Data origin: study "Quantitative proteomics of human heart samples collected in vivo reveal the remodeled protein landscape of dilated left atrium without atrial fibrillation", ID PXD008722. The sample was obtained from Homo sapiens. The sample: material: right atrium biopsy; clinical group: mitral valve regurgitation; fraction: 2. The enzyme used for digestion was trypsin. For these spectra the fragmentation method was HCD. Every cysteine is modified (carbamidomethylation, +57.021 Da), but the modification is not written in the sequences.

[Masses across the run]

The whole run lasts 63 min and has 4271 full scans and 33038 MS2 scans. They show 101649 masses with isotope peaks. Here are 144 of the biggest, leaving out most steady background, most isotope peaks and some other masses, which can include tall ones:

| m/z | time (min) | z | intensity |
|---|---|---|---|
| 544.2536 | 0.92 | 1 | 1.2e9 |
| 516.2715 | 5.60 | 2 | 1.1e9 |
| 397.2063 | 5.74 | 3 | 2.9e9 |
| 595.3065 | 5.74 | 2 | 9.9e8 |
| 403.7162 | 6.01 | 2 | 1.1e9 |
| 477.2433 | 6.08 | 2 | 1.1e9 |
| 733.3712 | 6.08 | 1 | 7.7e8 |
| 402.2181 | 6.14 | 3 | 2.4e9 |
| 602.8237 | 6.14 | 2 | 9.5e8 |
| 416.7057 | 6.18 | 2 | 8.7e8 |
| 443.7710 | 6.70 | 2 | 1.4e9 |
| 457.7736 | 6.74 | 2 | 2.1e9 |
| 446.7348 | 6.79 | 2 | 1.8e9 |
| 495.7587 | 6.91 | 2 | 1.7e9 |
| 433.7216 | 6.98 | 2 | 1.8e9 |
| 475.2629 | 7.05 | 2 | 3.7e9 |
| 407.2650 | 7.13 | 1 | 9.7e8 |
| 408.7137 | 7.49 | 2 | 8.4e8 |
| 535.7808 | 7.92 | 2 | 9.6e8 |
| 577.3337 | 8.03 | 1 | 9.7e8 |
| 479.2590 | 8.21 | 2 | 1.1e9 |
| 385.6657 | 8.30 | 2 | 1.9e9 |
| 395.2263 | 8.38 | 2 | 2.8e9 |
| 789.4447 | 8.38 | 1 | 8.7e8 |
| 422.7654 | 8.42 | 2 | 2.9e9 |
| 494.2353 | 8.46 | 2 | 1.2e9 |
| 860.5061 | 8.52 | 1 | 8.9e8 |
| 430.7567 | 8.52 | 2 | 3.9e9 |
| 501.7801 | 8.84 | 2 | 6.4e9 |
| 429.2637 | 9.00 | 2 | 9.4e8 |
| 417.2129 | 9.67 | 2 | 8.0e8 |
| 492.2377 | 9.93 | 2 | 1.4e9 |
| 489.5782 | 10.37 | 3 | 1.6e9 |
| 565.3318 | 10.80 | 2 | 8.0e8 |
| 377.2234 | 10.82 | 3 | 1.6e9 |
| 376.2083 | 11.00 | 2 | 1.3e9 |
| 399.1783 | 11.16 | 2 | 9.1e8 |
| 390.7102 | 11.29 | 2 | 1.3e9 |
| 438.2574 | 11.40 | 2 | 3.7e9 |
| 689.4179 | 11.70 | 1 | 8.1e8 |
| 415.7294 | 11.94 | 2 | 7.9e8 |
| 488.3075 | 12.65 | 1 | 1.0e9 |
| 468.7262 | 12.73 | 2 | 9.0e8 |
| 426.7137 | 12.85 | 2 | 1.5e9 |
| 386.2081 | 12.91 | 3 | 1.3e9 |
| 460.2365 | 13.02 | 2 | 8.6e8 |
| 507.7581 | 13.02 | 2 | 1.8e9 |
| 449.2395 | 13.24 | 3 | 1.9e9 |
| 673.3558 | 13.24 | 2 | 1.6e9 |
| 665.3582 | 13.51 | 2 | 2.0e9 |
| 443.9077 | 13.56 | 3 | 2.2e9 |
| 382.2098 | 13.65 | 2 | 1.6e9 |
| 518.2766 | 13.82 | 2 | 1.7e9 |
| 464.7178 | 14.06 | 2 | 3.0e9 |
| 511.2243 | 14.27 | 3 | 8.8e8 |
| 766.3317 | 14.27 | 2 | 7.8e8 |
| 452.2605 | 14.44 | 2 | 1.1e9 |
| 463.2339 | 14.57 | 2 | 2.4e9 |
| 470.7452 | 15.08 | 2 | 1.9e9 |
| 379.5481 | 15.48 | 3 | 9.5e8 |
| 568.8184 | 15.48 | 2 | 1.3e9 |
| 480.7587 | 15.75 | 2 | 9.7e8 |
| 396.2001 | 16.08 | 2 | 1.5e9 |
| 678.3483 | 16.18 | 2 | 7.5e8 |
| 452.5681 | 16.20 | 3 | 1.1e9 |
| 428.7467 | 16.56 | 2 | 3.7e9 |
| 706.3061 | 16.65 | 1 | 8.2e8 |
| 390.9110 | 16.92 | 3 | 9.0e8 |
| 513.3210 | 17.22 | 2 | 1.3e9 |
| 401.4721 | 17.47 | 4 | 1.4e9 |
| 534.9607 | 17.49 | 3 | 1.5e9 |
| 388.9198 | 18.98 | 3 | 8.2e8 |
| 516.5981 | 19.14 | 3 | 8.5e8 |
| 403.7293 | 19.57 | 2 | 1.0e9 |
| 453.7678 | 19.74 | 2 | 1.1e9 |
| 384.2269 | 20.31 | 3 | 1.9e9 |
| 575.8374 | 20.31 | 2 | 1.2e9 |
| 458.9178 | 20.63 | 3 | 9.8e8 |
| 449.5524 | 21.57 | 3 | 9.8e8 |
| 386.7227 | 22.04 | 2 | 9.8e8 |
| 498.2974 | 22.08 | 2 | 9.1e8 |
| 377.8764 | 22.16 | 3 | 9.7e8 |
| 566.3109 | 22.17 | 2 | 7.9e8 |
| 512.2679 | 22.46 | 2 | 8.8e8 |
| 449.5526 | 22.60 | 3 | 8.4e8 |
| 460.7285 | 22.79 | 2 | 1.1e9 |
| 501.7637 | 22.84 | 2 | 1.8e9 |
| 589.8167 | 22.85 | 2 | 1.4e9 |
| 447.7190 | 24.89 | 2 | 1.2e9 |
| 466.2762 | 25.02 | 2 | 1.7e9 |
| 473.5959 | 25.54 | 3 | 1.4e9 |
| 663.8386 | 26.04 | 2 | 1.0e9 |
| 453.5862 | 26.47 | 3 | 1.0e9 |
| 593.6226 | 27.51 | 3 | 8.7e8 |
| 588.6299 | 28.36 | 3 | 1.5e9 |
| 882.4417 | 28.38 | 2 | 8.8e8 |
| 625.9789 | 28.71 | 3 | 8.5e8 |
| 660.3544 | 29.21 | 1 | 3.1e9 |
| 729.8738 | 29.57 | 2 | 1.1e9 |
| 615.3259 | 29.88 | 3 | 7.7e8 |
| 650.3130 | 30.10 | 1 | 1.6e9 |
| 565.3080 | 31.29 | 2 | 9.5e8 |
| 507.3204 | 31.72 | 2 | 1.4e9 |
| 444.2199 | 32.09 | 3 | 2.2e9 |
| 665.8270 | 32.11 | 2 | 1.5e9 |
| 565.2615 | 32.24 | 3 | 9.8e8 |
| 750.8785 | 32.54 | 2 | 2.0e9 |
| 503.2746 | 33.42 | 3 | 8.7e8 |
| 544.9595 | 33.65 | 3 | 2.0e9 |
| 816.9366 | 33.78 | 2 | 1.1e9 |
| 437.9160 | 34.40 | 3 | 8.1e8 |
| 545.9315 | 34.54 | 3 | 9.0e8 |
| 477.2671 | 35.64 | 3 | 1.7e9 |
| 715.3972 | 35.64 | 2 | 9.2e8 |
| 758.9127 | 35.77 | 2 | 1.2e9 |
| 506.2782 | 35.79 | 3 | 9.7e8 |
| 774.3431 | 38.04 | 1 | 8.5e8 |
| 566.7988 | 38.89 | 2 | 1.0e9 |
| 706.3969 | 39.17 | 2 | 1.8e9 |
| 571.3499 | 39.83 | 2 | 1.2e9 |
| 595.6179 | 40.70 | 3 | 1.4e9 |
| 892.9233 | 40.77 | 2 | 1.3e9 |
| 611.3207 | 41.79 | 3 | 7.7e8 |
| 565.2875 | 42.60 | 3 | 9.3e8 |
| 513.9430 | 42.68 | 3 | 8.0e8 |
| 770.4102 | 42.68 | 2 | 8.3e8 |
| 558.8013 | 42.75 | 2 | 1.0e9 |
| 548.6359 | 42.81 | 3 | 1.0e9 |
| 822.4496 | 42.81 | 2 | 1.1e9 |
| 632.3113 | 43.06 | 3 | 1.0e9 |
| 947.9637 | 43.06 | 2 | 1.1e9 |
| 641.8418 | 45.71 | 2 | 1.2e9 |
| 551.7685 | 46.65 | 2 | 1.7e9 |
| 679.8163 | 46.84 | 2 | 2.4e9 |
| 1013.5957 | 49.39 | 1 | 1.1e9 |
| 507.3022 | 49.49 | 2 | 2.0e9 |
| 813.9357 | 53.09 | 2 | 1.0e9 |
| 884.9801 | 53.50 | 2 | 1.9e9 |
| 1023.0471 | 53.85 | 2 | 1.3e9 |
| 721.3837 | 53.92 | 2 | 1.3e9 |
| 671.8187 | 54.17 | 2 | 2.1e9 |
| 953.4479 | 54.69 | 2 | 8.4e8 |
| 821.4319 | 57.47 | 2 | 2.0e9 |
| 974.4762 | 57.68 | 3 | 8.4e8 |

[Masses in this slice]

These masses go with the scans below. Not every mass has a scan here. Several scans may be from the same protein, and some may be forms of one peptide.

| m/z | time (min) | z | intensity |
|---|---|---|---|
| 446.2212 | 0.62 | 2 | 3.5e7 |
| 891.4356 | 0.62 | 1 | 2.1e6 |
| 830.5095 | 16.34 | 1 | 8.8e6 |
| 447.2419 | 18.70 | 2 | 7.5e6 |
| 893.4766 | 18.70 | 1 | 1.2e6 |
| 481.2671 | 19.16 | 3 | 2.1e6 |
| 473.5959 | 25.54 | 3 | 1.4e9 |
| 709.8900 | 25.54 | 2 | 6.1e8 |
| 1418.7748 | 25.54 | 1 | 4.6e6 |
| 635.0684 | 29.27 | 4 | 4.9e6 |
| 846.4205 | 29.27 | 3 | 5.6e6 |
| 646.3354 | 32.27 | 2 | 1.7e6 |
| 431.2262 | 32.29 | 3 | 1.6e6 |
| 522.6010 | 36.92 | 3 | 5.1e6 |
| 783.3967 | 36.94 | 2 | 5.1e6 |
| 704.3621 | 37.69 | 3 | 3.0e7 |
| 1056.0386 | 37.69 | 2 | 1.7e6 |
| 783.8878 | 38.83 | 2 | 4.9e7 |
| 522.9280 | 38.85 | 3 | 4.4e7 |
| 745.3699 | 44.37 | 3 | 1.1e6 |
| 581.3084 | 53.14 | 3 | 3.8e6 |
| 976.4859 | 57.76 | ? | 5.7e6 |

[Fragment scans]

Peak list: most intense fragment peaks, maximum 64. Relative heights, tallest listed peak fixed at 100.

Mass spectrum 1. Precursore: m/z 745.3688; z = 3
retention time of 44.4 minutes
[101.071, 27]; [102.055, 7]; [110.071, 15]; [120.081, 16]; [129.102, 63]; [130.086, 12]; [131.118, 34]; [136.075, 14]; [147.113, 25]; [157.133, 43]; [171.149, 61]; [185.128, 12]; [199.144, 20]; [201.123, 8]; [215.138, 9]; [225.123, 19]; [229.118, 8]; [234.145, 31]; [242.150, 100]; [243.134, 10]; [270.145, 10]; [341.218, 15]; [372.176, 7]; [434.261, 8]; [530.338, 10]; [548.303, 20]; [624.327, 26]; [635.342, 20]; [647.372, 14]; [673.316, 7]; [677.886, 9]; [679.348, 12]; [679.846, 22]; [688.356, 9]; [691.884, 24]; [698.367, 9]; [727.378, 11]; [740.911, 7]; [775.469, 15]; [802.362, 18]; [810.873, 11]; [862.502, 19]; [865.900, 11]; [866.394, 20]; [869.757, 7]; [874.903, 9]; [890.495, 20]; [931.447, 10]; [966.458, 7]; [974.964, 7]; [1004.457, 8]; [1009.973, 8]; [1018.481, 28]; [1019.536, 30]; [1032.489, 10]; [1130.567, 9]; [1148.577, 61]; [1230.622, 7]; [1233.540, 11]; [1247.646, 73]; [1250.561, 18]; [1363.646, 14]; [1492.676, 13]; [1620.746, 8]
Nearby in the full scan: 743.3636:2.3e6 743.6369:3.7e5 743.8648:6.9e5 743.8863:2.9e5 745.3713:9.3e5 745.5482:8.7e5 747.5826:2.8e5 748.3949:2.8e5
Assignment: VVSSLQQEIW(diox)EEEDLNRK
How sure: strong
Protein: Nestin (NES, P48681)
Peak annotations:
129.102,y1-H2O
171.149,a2
1018.481,y16(2+)
101.071,immonium Q
147.113,y1
199.144,b2
866.394,y13-NH3(2+)
1250.561,y9
802.362,y12-NH3(2+)
1363.646,y10
1492.676,y11
130.086,y1-NH3
1233.540,y9-NH3
810.873,y12(2+)
865.900,y13-H2O(2+)
530.338,y4
1032.489,y8
931.447,y14(2+)
874.903,y13(2+)
1009.973,y16-NH3(2+)
1620.746,y12
102.055,immonium E
974.964,y15(2+)
673.316,y10-H2O(2+)
966.458,y15-NH3(2+)

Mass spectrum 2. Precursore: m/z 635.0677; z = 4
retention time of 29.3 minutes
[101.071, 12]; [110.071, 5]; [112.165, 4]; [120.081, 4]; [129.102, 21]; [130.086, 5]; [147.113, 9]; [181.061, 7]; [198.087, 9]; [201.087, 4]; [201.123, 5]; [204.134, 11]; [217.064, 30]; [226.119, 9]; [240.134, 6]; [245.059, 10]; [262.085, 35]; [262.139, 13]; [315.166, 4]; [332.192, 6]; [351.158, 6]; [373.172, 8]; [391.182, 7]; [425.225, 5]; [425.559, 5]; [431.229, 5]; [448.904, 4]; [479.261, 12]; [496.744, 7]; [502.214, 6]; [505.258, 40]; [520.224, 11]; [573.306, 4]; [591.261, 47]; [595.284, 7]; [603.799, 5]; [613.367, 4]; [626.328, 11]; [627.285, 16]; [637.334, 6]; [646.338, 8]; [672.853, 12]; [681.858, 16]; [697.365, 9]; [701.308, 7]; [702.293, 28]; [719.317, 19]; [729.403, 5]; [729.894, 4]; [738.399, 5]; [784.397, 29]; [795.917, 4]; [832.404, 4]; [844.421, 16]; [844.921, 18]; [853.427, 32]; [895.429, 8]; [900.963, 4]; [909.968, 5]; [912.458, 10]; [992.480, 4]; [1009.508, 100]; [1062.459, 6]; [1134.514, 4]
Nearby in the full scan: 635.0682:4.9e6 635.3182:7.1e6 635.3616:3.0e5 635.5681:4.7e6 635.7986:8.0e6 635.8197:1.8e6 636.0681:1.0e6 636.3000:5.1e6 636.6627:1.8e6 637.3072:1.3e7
Assignment: EKKALQEAHQQALDDLQAEEDK
How sure: very strong
Protein: Myosin-7 (MYH7, P12883) (or a close relative)
Peak annotations:
1009.508,b18(2+)
591.261,y5
853.427,b15(2+)
702.293,y6-NH3
129.102,y1-H2O
719.317,y6
844.921,b15-NH3(2+)
681.858,b12(2+)
844.421,b15-H2O(2+)
262.139,y2
672.853,b12-H2O(2+)
101.071,immonium Q
520.224,y4
147.113,y1
373.172,y3-H2O
646.338,b11(2+)
391.182,y3
701.308,y6-H2O
240.134,b2-H2O
637.334,b11-H2O(2+)
502.214,y4-H2O
1062.459,y9
351.158,y6-H2O(2+)
431.229,b11(3+)
130.086,y1-NH3
909.968,b16(2+)
738.399,b13(2+)
110.071,immonium H
795.917,b14(2+)
900.963,b16-H2O(2+)
729.894,b13-NH3(2+)
573.306,b10-H2O(2+)
832.404,y7
201.087,int EA
Further peaks fit a co-eluting peptide: M(ox)NPQSAFFQGK (2+, m/z 635.80): y2 204.134, b2 262.085, y3 332.192, y4 479.261, y5 626.328, y6 697.365, y7 784.397, y8 912.458

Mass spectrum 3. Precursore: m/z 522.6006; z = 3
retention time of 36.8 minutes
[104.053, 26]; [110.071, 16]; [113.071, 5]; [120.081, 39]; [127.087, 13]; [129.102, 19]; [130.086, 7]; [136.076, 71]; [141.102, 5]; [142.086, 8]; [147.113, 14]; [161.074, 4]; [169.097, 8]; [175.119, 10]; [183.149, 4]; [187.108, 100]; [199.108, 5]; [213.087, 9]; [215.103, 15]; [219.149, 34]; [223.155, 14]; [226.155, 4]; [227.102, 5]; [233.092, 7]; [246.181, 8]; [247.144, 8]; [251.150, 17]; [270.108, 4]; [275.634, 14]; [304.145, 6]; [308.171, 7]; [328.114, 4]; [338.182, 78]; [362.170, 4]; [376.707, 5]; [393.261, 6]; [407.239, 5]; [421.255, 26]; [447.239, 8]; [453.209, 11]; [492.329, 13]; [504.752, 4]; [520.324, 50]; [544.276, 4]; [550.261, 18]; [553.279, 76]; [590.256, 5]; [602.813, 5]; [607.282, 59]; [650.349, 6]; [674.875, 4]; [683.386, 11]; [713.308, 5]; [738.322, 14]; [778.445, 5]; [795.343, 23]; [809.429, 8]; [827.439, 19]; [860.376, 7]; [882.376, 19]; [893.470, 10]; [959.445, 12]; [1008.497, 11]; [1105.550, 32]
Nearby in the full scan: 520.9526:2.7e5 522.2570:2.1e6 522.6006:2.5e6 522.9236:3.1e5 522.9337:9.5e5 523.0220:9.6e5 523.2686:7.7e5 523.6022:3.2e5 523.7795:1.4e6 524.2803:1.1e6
Assignment: DVFVPDDKQEFVK
How sure: very strong
Protein: Myosin-7 (MYH7, P12883)
Peak annotations:
187.108,a2
553.279,y9(2+)
120.081,immonium F
1105.550,y9
129.102,y1-H2O
215.103,b2
147.113,y1
1008.497,y8
893.470,y7
246.181,y2
447.239,y7(2+)
130.086,y1-NH3
650.349,y5
778.445,y6
713.308,int PDDKQE
602.813,y10(2+)
328.114,int PDD
504.752,y8(2+)
362.170,b3
544.276,y9-H2O(2+)
Further peaks fit a co-eluting peptide: HIGLVYSGMGPDYR (3+, m/z 522.26): y1 175.119, b2 251.150, b3 308.171, y2 338.182, b4 421.255, y3 453.209, b5 520.324, y4 550.261, y5 607.282, b6 683.386, y6 738.322, y7 795.343, b8 827.439, y8 882.376

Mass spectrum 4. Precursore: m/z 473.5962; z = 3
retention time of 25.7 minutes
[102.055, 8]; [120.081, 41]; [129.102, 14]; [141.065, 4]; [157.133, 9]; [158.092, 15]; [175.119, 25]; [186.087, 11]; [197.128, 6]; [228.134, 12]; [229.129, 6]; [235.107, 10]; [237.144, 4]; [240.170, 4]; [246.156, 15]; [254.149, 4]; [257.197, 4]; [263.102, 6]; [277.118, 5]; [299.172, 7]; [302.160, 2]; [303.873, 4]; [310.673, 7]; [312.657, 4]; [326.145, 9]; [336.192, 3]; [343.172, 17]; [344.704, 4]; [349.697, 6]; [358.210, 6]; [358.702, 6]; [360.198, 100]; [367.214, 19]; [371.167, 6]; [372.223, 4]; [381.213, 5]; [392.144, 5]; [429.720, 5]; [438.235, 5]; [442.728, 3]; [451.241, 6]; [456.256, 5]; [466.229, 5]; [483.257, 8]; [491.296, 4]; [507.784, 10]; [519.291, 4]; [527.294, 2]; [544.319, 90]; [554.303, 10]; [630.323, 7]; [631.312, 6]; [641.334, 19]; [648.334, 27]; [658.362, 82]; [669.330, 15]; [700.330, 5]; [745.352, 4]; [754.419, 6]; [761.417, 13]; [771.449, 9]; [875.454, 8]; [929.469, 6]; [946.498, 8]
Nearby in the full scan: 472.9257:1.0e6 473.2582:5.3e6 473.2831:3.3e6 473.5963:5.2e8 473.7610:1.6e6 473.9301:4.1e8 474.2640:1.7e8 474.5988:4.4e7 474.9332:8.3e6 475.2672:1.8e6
Assignment: KKDFELNALNAR
How sure: very strong
Protein: Myosin-7 (MYH7, P12883)
Peak annotations:
360.198,y3
544.319,y5
658.362,y6
120.081,immonium F
648.334,b5
175.119,y1
641.334,y6-NH3
343.172,y3-NH3
246.156,y2
158.092,y1-NH3
129.102,b2(2+)
761.417,b6
228.134,int LN
186.087,int NA
235.107,int DF-CO
771.449,y7
946.498,b8
102.055,immonium E
875.454,b7
630.323,b5-H2O
299.172,int LNA
229.129,y2-NH3
631.312,b5-NH3
754.419,y7-NH3
263.102,int DF
929.469,b8-NH3
456.256,y4-NH3
392.144,int DFE
381.213,b6(2+)
277.118,int FE
429.720,b7-NH3(2+)
438.235,b7(2+)
257.197,b2
519.291,b4
372.223,b3
491.296,a4
240.170,b2-NH3
237.144,y4(2+)
527.294,y5-NH3

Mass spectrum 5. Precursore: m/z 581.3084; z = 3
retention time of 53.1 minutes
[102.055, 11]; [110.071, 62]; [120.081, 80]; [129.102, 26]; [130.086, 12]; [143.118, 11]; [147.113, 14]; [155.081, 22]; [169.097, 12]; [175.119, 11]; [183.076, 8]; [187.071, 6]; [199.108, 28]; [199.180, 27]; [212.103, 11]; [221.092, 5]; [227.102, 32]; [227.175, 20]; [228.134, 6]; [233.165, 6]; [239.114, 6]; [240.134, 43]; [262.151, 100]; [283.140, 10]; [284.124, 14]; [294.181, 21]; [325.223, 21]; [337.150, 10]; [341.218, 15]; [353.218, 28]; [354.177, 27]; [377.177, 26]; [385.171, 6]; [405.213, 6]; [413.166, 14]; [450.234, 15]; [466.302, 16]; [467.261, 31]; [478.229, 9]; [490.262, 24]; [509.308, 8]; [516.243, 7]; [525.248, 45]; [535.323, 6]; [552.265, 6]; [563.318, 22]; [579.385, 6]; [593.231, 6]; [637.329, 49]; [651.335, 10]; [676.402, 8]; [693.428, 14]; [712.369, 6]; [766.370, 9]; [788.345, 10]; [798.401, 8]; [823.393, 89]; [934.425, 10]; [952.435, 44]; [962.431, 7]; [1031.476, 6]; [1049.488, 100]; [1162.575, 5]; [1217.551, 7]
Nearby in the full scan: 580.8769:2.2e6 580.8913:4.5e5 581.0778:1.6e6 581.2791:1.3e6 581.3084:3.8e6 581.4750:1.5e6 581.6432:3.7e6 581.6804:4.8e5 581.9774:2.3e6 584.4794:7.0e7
Assignment: ILNPAAIPEGQ(deam)FIDSR
How sure: very strong
Protein: Myosin-7 (MYH7, P12883)
Peak annotations:
1049.488,y9
262.151,y2
823.393,y7
120.081,immonium F
637.329,y5
525.248,y9(2+)
952.435,y8
240.134,int PAA
227.102,int PE
199.108,int PE-CO
353.218,int PAAI
354.177,int NPAA
199.180,a2
377.177,y3
490.262,y4
563.318,b6-NH3
227.175,b2
341.218,b3
693.428,b7
413.166,int PEGQ(deam)
284.124,int PEG
169.097,int PA
175.119,y1
212.103,int NP
102.055,immonium E
934.425,y8-H2O
283.140,int NPA
766.370,y6
509.308,b5
676.402,b7-NH3
516.243,y9-H2O(2+)
1031.476,y9-H2O
228.134,int LN
187.071,int EG
1162.575,y10

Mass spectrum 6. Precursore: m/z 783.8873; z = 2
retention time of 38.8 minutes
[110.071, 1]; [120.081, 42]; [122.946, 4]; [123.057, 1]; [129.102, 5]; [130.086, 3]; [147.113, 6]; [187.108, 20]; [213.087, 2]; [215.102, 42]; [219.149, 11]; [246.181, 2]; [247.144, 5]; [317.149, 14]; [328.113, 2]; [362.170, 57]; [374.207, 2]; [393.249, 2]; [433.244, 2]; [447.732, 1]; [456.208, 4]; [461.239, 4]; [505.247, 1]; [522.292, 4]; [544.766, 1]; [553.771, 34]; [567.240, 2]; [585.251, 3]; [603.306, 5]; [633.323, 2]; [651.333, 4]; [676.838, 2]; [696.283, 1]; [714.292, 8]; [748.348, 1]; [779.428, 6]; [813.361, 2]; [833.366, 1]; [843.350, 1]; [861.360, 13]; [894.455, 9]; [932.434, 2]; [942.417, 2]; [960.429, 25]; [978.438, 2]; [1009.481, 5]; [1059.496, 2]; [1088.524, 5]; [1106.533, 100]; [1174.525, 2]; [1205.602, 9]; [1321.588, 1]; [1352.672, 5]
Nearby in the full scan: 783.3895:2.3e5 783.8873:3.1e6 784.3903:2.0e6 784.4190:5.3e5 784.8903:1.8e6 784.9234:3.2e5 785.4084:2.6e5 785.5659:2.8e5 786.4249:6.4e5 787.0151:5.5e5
Against scan 3, this peptide measures about 0.98 Da heavier. Shared peaks include scan 3's b2, b3, y1 and y2. Shifted by that mass, divided by the ion's charge: that scan's y5 to 651.333, y6 to 779.428, y7 to 894.455, y7(2+) to 447.732, y8 to 1009.481.
Assignment: DVFVPDDKQ(deam)EFVK
How sure: very strong
Protein: Myosin-7 (MYH7, P12883)
Peak annotations:
1106.533,y9
362.170,b3
120.081,immonium F
215.102,b2
553.771,y9(2+)
187.108,a2
219.149,int VF-CO
1205.602,y10
894.455,y7
714.292,int PDDKQ(deam)E
147.113,y1
779.428,y6
1352.672,y11
129.102,y1-H2O
1009.481,y8
603.306,y10(2+)
1088.524,y9-H2O
247.144,int VF
522.292,y4
651.333,y5
456.208,int PDDK
461.239,b4
130.086,y1-NH3
585.251,int PDDKQ(deam)
246.181,y2
393.249,y3
328.113,int PDD
1174.525,b10
633.323,y5-H2O
433.244,a4
213.087,int PD
676.838,y11(2+)
544.766,y9-H2O(2+)
505.247,y8(2+)
1321.588,b11
447.732,y7(2+)

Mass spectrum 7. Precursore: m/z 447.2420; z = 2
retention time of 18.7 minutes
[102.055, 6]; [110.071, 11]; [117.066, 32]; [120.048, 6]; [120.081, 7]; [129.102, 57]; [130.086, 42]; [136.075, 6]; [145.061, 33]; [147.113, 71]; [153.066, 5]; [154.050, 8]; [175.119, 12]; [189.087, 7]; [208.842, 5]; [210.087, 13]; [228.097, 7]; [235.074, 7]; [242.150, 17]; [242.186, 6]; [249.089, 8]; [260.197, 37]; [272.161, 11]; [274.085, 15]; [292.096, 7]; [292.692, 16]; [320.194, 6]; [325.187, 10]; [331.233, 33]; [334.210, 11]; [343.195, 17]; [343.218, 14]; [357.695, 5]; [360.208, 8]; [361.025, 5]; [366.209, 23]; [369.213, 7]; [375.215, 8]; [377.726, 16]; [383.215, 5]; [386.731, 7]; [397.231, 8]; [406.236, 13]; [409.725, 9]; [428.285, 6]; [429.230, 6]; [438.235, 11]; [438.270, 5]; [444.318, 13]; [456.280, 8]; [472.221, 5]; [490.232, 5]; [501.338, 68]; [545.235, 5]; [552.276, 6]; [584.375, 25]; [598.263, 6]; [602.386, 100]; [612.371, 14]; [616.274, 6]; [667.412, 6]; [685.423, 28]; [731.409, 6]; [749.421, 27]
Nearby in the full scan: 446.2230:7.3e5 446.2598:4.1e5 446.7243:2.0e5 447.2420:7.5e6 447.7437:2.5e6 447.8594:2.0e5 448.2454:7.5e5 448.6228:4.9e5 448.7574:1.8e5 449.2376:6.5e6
Assignment: GSM(ox)TGLALK
How sure: very strong
Protein: Matrilin-2 (MATN2, O00339)
Peak annotations:
602.386,y6
147.113,y1
501.338,y5
129.102,y1-H2O
130.086,y1-NH3
260.197,y2
145.061,b2
331.233,y3
117.066,a2
685.423,y7-CH4SO
749.421,y7
584.375,y6-H2O
366.209,y7-H2O(2+)
242.150,int GLA
343.195,int TGLA
292.692,y6-H2O(2+)
274.085,b3-H2O
343.218,y7-CH4SO(2+)
444.318,y4
272.161,int TGL
438.235,precursor-H2O(2+)
409.725,y8-H2O(2+)
375.215,y7(2+)
249.089,int M(ox)T
235.074,int SM(ox)
292.096,b3
228.097,b3-CH4SO
731.409,y7-H2O
616.274,b7-H2O
242.186,y2-H2O
545.235,b6-H2O

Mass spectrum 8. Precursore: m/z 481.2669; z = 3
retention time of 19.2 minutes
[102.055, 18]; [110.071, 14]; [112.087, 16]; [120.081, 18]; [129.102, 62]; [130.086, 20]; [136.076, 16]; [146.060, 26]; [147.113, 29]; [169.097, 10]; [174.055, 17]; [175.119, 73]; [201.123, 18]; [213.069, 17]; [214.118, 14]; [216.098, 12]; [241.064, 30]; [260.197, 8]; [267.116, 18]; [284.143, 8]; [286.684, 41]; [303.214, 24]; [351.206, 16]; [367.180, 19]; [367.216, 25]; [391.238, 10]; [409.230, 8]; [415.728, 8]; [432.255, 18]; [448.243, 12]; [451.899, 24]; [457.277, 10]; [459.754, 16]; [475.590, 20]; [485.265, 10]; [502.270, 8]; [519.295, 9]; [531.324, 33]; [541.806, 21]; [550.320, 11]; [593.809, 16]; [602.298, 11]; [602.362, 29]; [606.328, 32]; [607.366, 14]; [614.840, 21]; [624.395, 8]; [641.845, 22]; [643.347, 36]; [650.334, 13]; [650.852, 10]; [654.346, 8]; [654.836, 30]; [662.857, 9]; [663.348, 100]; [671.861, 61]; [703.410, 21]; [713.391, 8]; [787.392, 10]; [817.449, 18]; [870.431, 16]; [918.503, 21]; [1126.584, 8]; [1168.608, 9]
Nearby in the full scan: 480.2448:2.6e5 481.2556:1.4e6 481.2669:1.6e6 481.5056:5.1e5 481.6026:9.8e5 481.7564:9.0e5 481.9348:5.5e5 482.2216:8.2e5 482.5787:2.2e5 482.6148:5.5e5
Assignment: VNELREELQRR
How sure: very strong
Protein: Heterogeneous nuclear ribonucleoprotein U-like protein 1 (HNRNPUL1, Q9BUJ2)
Peak annotations:
663.348,y10-NH3(2+)
175.119,y1
671.861,y10(2+)
286.684,y4(2+)
606.328,y9-NH3(2+)
367.216,y8(3+)
541.806,y8-NH3(2+)
614.840,y9(2+)
475.590,precursor-NH3(3+)
102.055,immonium E
351.206,y5(2+)
112.087,immonium R-NH3
870.431,b7
214.118,b2
448.243,y10(3+)
550.320,y8(2+)
485.265,y7-NH3(2+)
662.857,y10-H2O(2+)
415.728,y6(2+)

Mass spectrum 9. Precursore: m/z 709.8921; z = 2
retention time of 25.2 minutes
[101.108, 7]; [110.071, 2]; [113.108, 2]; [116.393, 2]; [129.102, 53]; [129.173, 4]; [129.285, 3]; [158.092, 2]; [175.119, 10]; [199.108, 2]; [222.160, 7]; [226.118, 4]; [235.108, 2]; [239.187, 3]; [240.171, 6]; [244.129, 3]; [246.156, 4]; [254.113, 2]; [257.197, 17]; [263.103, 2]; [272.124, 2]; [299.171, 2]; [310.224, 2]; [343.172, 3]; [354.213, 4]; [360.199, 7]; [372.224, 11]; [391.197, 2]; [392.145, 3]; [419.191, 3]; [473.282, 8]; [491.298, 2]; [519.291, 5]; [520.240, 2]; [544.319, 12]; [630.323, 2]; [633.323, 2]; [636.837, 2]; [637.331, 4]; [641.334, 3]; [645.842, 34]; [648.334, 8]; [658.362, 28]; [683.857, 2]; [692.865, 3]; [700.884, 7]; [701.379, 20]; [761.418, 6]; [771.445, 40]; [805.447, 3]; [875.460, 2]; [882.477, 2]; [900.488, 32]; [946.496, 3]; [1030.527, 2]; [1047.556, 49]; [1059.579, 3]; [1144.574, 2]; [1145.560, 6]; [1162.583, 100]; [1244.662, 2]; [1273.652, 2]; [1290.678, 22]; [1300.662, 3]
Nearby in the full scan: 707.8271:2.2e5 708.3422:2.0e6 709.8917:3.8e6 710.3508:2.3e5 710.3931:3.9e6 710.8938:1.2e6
The same neutral mass as scan 4, at another charge. Shared peaks include that scan's b7, b8, y1, y2, y3, y5, y6 and y7.
Assignment: KKDFELNALNAR
How sure: very strong
Protein: Myosin-7 (MYH7, P12883)
Peak annotations:
1162.583,y10
1047.556,y9
771.445,y7
645.842,y11(2+)
900.488,y8
658.362,y6
1290.678,y11
701.379,precursor-NH3(2+)
257.197,b2
544.319,y5
372.224,b3
175.119,y1
648.334,b5
473.282,y4
101.108,a1
360.199,y3
700.884,precursor-H2O(2+)
240.171,b2-NH3
761.418,b6
1145.560,y10-NH3
519.291,b4
354.213,b3-H2O
637.331,y11-NH3(2+)
246.156,y2
244.129,int KD
392.145,int DFE
343.172,y3-NH3
239.187,b2-H2O
1059.579,b9
641.334,y6-NH3
946.496,b8
875.460,b7
391.197,int KDF
630.323,b5-H2O
1273.652,y11-NH3
882.477,y8-H2O
263.103,int DF
235.108,int DF-CO
491.298,a4
520.240,int KDFE
636.837,y11-H2O(2+)
1144.574,y10-H2O
1244.662,b11
1030.527,y9-NH3
299.171,int LNA
158.092,y1-NH3

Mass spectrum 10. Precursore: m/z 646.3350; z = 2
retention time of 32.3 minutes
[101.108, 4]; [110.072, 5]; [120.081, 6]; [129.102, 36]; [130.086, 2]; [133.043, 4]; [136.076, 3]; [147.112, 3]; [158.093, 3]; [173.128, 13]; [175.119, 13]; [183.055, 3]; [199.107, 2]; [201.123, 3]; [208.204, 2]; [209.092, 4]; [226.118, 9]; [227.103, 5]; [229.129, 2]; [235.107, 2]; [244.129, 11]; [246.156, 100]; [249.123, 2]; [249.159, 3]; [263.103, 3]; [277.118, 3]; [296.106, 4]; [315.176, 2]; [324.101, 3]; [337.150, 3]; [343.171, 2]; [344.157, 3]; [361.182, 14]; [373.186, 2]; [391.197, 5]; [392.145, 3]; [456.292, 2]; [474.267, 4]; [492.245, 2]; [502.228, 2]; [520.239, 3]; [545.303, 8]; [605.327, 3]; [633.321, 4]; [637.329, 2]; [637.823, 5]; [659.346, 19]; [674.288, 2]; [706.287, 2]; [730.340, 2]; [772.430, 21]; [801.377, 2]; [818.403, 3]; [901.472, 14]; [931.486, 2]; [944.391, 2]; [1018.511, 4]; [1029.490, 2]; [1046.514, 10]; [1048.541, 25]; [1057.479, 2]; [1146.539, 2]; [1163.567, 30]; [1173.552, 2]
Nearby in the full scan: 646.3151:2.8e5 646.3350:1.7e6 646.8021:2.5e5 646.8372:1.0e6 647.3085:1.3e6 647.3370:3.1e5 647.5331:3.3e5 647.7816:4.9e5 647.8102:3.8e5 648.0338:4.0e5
Compared with scan 9, the neutral mass is about 127.11 Da lighter. Shared peaks include scan 9's y1 and y2. Moved by the same mass: scan 9's y11 to 1163.567 (y10 here).
Assignment: KDFELNALN(deam)AR
How sure: very strong
Protein: Myosin-7 (MYH7, P12883)
Peak annotations:
246.156,y2
1163.567,y10
1048.541,y9
772.430,y7
659.346,y6
361.182,y3
901.472,y8
175.119,y1
244.129,b2
1046.514,b9
226.118,b2-H2O
545.303,y5
120.081,immonium F
637.823,precursor-NH3(2+)
391.197,b3
227.103,b2-NH3
633.321,b5
101.108,a1
474.267,y4
520.239,b4
344.157,y3-NH3
277.118,int FE
605.327,a5
263.103,int DF
818.403,b7
392.145,int DFE
158.093,y1-NH3
502.228,b4-H2O
373.186,b3-H2O
637.329,precursor-H2O(2+)
229.129,y2-NH3
235.107,int DF-CO
931.486,b8
249.123,int FE-CO
801.377,b7-NH3
1146.539,y10-NH3
1029.490,b9-NH3
492.245,a4
730.340,b6-NH3
343.171,y3-H2O

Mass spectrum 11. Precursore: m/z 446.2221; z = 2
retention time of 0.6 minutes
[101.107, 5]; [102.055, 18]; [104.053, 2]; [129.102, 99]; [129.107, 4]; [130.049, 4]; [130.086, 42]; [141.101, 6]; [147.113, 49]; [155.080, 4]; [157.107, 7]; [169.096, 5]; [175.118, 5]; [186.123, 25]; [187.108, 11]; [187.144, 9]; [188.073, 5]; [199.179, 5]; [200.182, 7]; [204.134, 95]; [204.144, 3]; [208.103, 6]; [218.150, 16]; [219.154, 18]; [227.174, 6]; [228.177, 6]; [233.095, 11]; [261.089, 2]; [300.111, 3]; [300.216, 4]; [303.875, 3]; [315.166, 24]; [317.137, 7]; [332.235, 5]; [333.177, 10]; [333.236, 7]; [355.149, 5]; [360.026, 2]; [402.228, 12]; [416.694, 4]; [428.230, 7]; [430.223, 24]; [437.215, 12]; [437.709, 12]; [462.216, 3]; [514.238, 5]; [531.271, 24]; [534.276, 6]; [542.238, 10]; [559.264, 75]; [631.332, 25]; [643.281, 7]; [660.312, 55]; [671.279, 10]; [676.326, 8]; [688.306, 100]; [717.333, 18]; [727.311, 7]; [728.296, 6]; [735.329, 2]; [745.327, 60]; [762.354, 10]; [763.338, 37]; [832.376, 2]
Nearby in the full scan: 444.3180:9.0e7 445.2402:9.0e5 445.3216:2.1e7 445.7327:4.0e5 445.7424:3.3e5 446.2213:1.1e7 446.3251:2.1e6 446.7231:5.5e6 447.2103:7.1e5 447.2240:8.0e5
Assignment: RCLEEGK
How sure: very strong
Protein: NADH dehydrogenase [ubiquinone] 1 alpha subcomplex subunit 8 (NDUFA8, P51970)
Peak annotations:
688.306,b5
129.102,y1-H2O
204.134,y2
559.264,b4
745.327,b6
660.312,a5
147.113,y1
130.086,y1-NH3
186.123,y2-H2O
315.166,y3-H2O
430.223,b3
531.271,a4
102.055,immonium E
717.333,a6
437.709,precursor-NH3(2+)
402.228,a3
437.215,precursor-H2O(2+)
187.108,y2-NH3
333.177,y3
542.238,b4-NH3
671.279,b5-NH3
317.137,b2
727.311,b6-H2O
728.296,b6-NH3
101.107,immonium K
300.111,b2-NH3
462.216,y4
735.329,y6

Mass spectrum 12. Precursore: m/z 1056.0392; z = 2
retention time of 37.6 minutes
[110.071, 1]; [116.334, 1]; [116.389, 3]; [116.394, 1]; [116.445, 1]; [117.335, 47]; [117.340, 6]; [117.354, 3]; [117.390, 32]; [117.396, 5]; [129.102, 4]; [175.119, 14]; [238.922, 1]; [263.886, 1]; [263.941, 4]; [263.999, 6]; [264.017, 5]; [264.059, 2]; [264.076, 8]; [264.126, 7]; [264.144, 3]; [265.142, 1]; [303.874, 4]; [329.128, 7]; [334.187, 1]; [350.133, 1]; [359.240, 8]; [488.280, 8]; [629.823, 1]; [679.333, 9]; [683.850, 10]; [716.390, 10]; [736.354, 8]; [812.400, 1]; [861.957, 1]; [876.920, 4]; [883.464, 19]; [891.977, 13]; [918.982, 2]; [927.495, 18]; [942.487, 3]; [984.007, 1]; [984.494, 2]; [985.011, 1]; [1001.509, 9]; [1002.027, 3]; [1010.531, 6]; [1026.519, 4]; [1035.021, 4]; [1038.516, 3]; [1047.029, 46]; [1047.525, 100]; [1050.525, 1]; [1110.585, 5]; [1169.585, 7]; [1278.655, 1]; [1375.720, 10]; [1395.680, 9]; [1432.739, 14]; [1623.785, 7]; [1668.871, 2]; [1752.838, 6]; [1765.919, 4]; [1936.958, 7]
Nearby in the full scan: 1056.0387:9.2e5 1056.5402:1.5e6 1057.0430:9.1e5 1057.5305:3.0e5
Assignment: CPAPPRGPPAPAPEVEELAR
How sure: very strong
Protein: Nestin (NES, P48681)
Peak annotations:
1047.525,precursor-NH3(2+)
1047.029,precursor-H2O(2+)
883.464,y17-NH3(2+)
927.495,y18(2+)
1432.739,y14
175.119,y1
891.977,y17(2+)
716.390,y6
1375.720,y13
679.333,b6
1395.680,b14
488.280,y4
736.354,b7
359.240,y3
1623.785,b16
1169.585,b12
329.128,b3
1936.958,b19
1752.838,b17
1110.585,y10
876.920,b17(2+)
1765.919,y17-NH3
942.487,y8
918.982,y18-NH3(2+)
1668.871,y16-NH3
1278.655,y12
812.400,b16(2+)

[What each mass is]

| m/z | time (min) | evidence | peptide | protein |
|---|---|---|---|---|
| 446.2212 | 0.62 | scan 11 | RCLEEGK | NDUFA8 |
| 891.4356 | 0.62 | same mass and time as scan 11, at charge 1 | RCLEEGK | NDUFA8 |
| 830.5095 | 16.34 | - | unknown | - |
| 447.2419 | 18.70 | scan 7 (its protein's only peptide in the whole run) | GSM(ox)TGLALK | MATN2 (rests on one peptide) |
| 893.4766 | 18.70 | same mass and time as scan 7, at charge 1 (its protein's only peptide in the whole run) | GSM(ox)TGLALK | MATN2 (rests on one peptide) |
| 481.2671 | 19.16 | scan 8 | VNELREELQRR | HNRNPUL1 |
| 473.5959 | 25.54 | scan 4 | KKDFELNALNAR | MYH7 |
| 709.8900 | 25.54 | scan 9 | KKDFELNALNAR | MYH7 |
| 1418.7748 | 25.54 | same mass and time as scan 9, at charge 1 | KKDFELNALNAR | MYH7 |
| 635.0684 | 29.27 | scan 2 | EKKALQEAHQQALDDLQAEEDK | MYH7 (or a close relative) |
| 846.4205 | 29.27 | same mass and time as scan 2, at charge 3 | EKKALQEAHQQALDDLQAEEDK | MYH7 (or a close relative) |
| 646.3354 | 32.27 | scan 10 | KDFELNALN(deam)AR | MYH7 |
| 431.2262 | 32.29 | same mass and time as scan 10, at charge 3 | KDFELNALN(deam)AR | MYH7 |
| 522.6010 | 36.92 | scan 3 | DVFVPDDKQEFVK | MYH7 |
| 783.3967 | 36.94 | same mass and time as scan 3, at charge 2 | DVFVPDDKQEFVK | MYH7 |
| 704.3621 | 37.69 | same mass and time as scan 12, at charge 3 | CPAPPRGPPAPAPEVEELAR | NES |
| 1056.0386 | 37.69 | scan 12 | CPAPPRGPPAPAPEVEELAR | NES |
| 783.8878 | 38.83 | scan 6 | DVFVPDDKQ(deam)EFVK | MYH7 |
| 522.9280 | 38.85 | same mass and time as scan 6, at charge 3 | DVFVPDDKQ(deam)EFVK | MYH7 |
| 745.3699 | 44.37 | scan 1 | VVSSLQQEIW(diox)EEEDLNRK | NES |
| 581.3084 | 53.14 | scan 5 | ILNPAAIPEGQ(deam)FIDSR | MYH7 |
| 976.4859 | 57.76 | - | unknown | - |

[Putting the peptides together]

- Scans 1 and 12: 2 peptides of Nestin (NES, P48681). These scans cover residues 161-180 and 515-532 of its 1621 residues.
- Scans 2, 3, 4, 5, 6, 9 and 10: 5 peptides of Myosin-7 (MYH7, P12883). These scans cover residues 36-48, 724-739, 995-1016 and 1082-1093 of its 1935 residues. 1 of the peptides could also come from a close relative.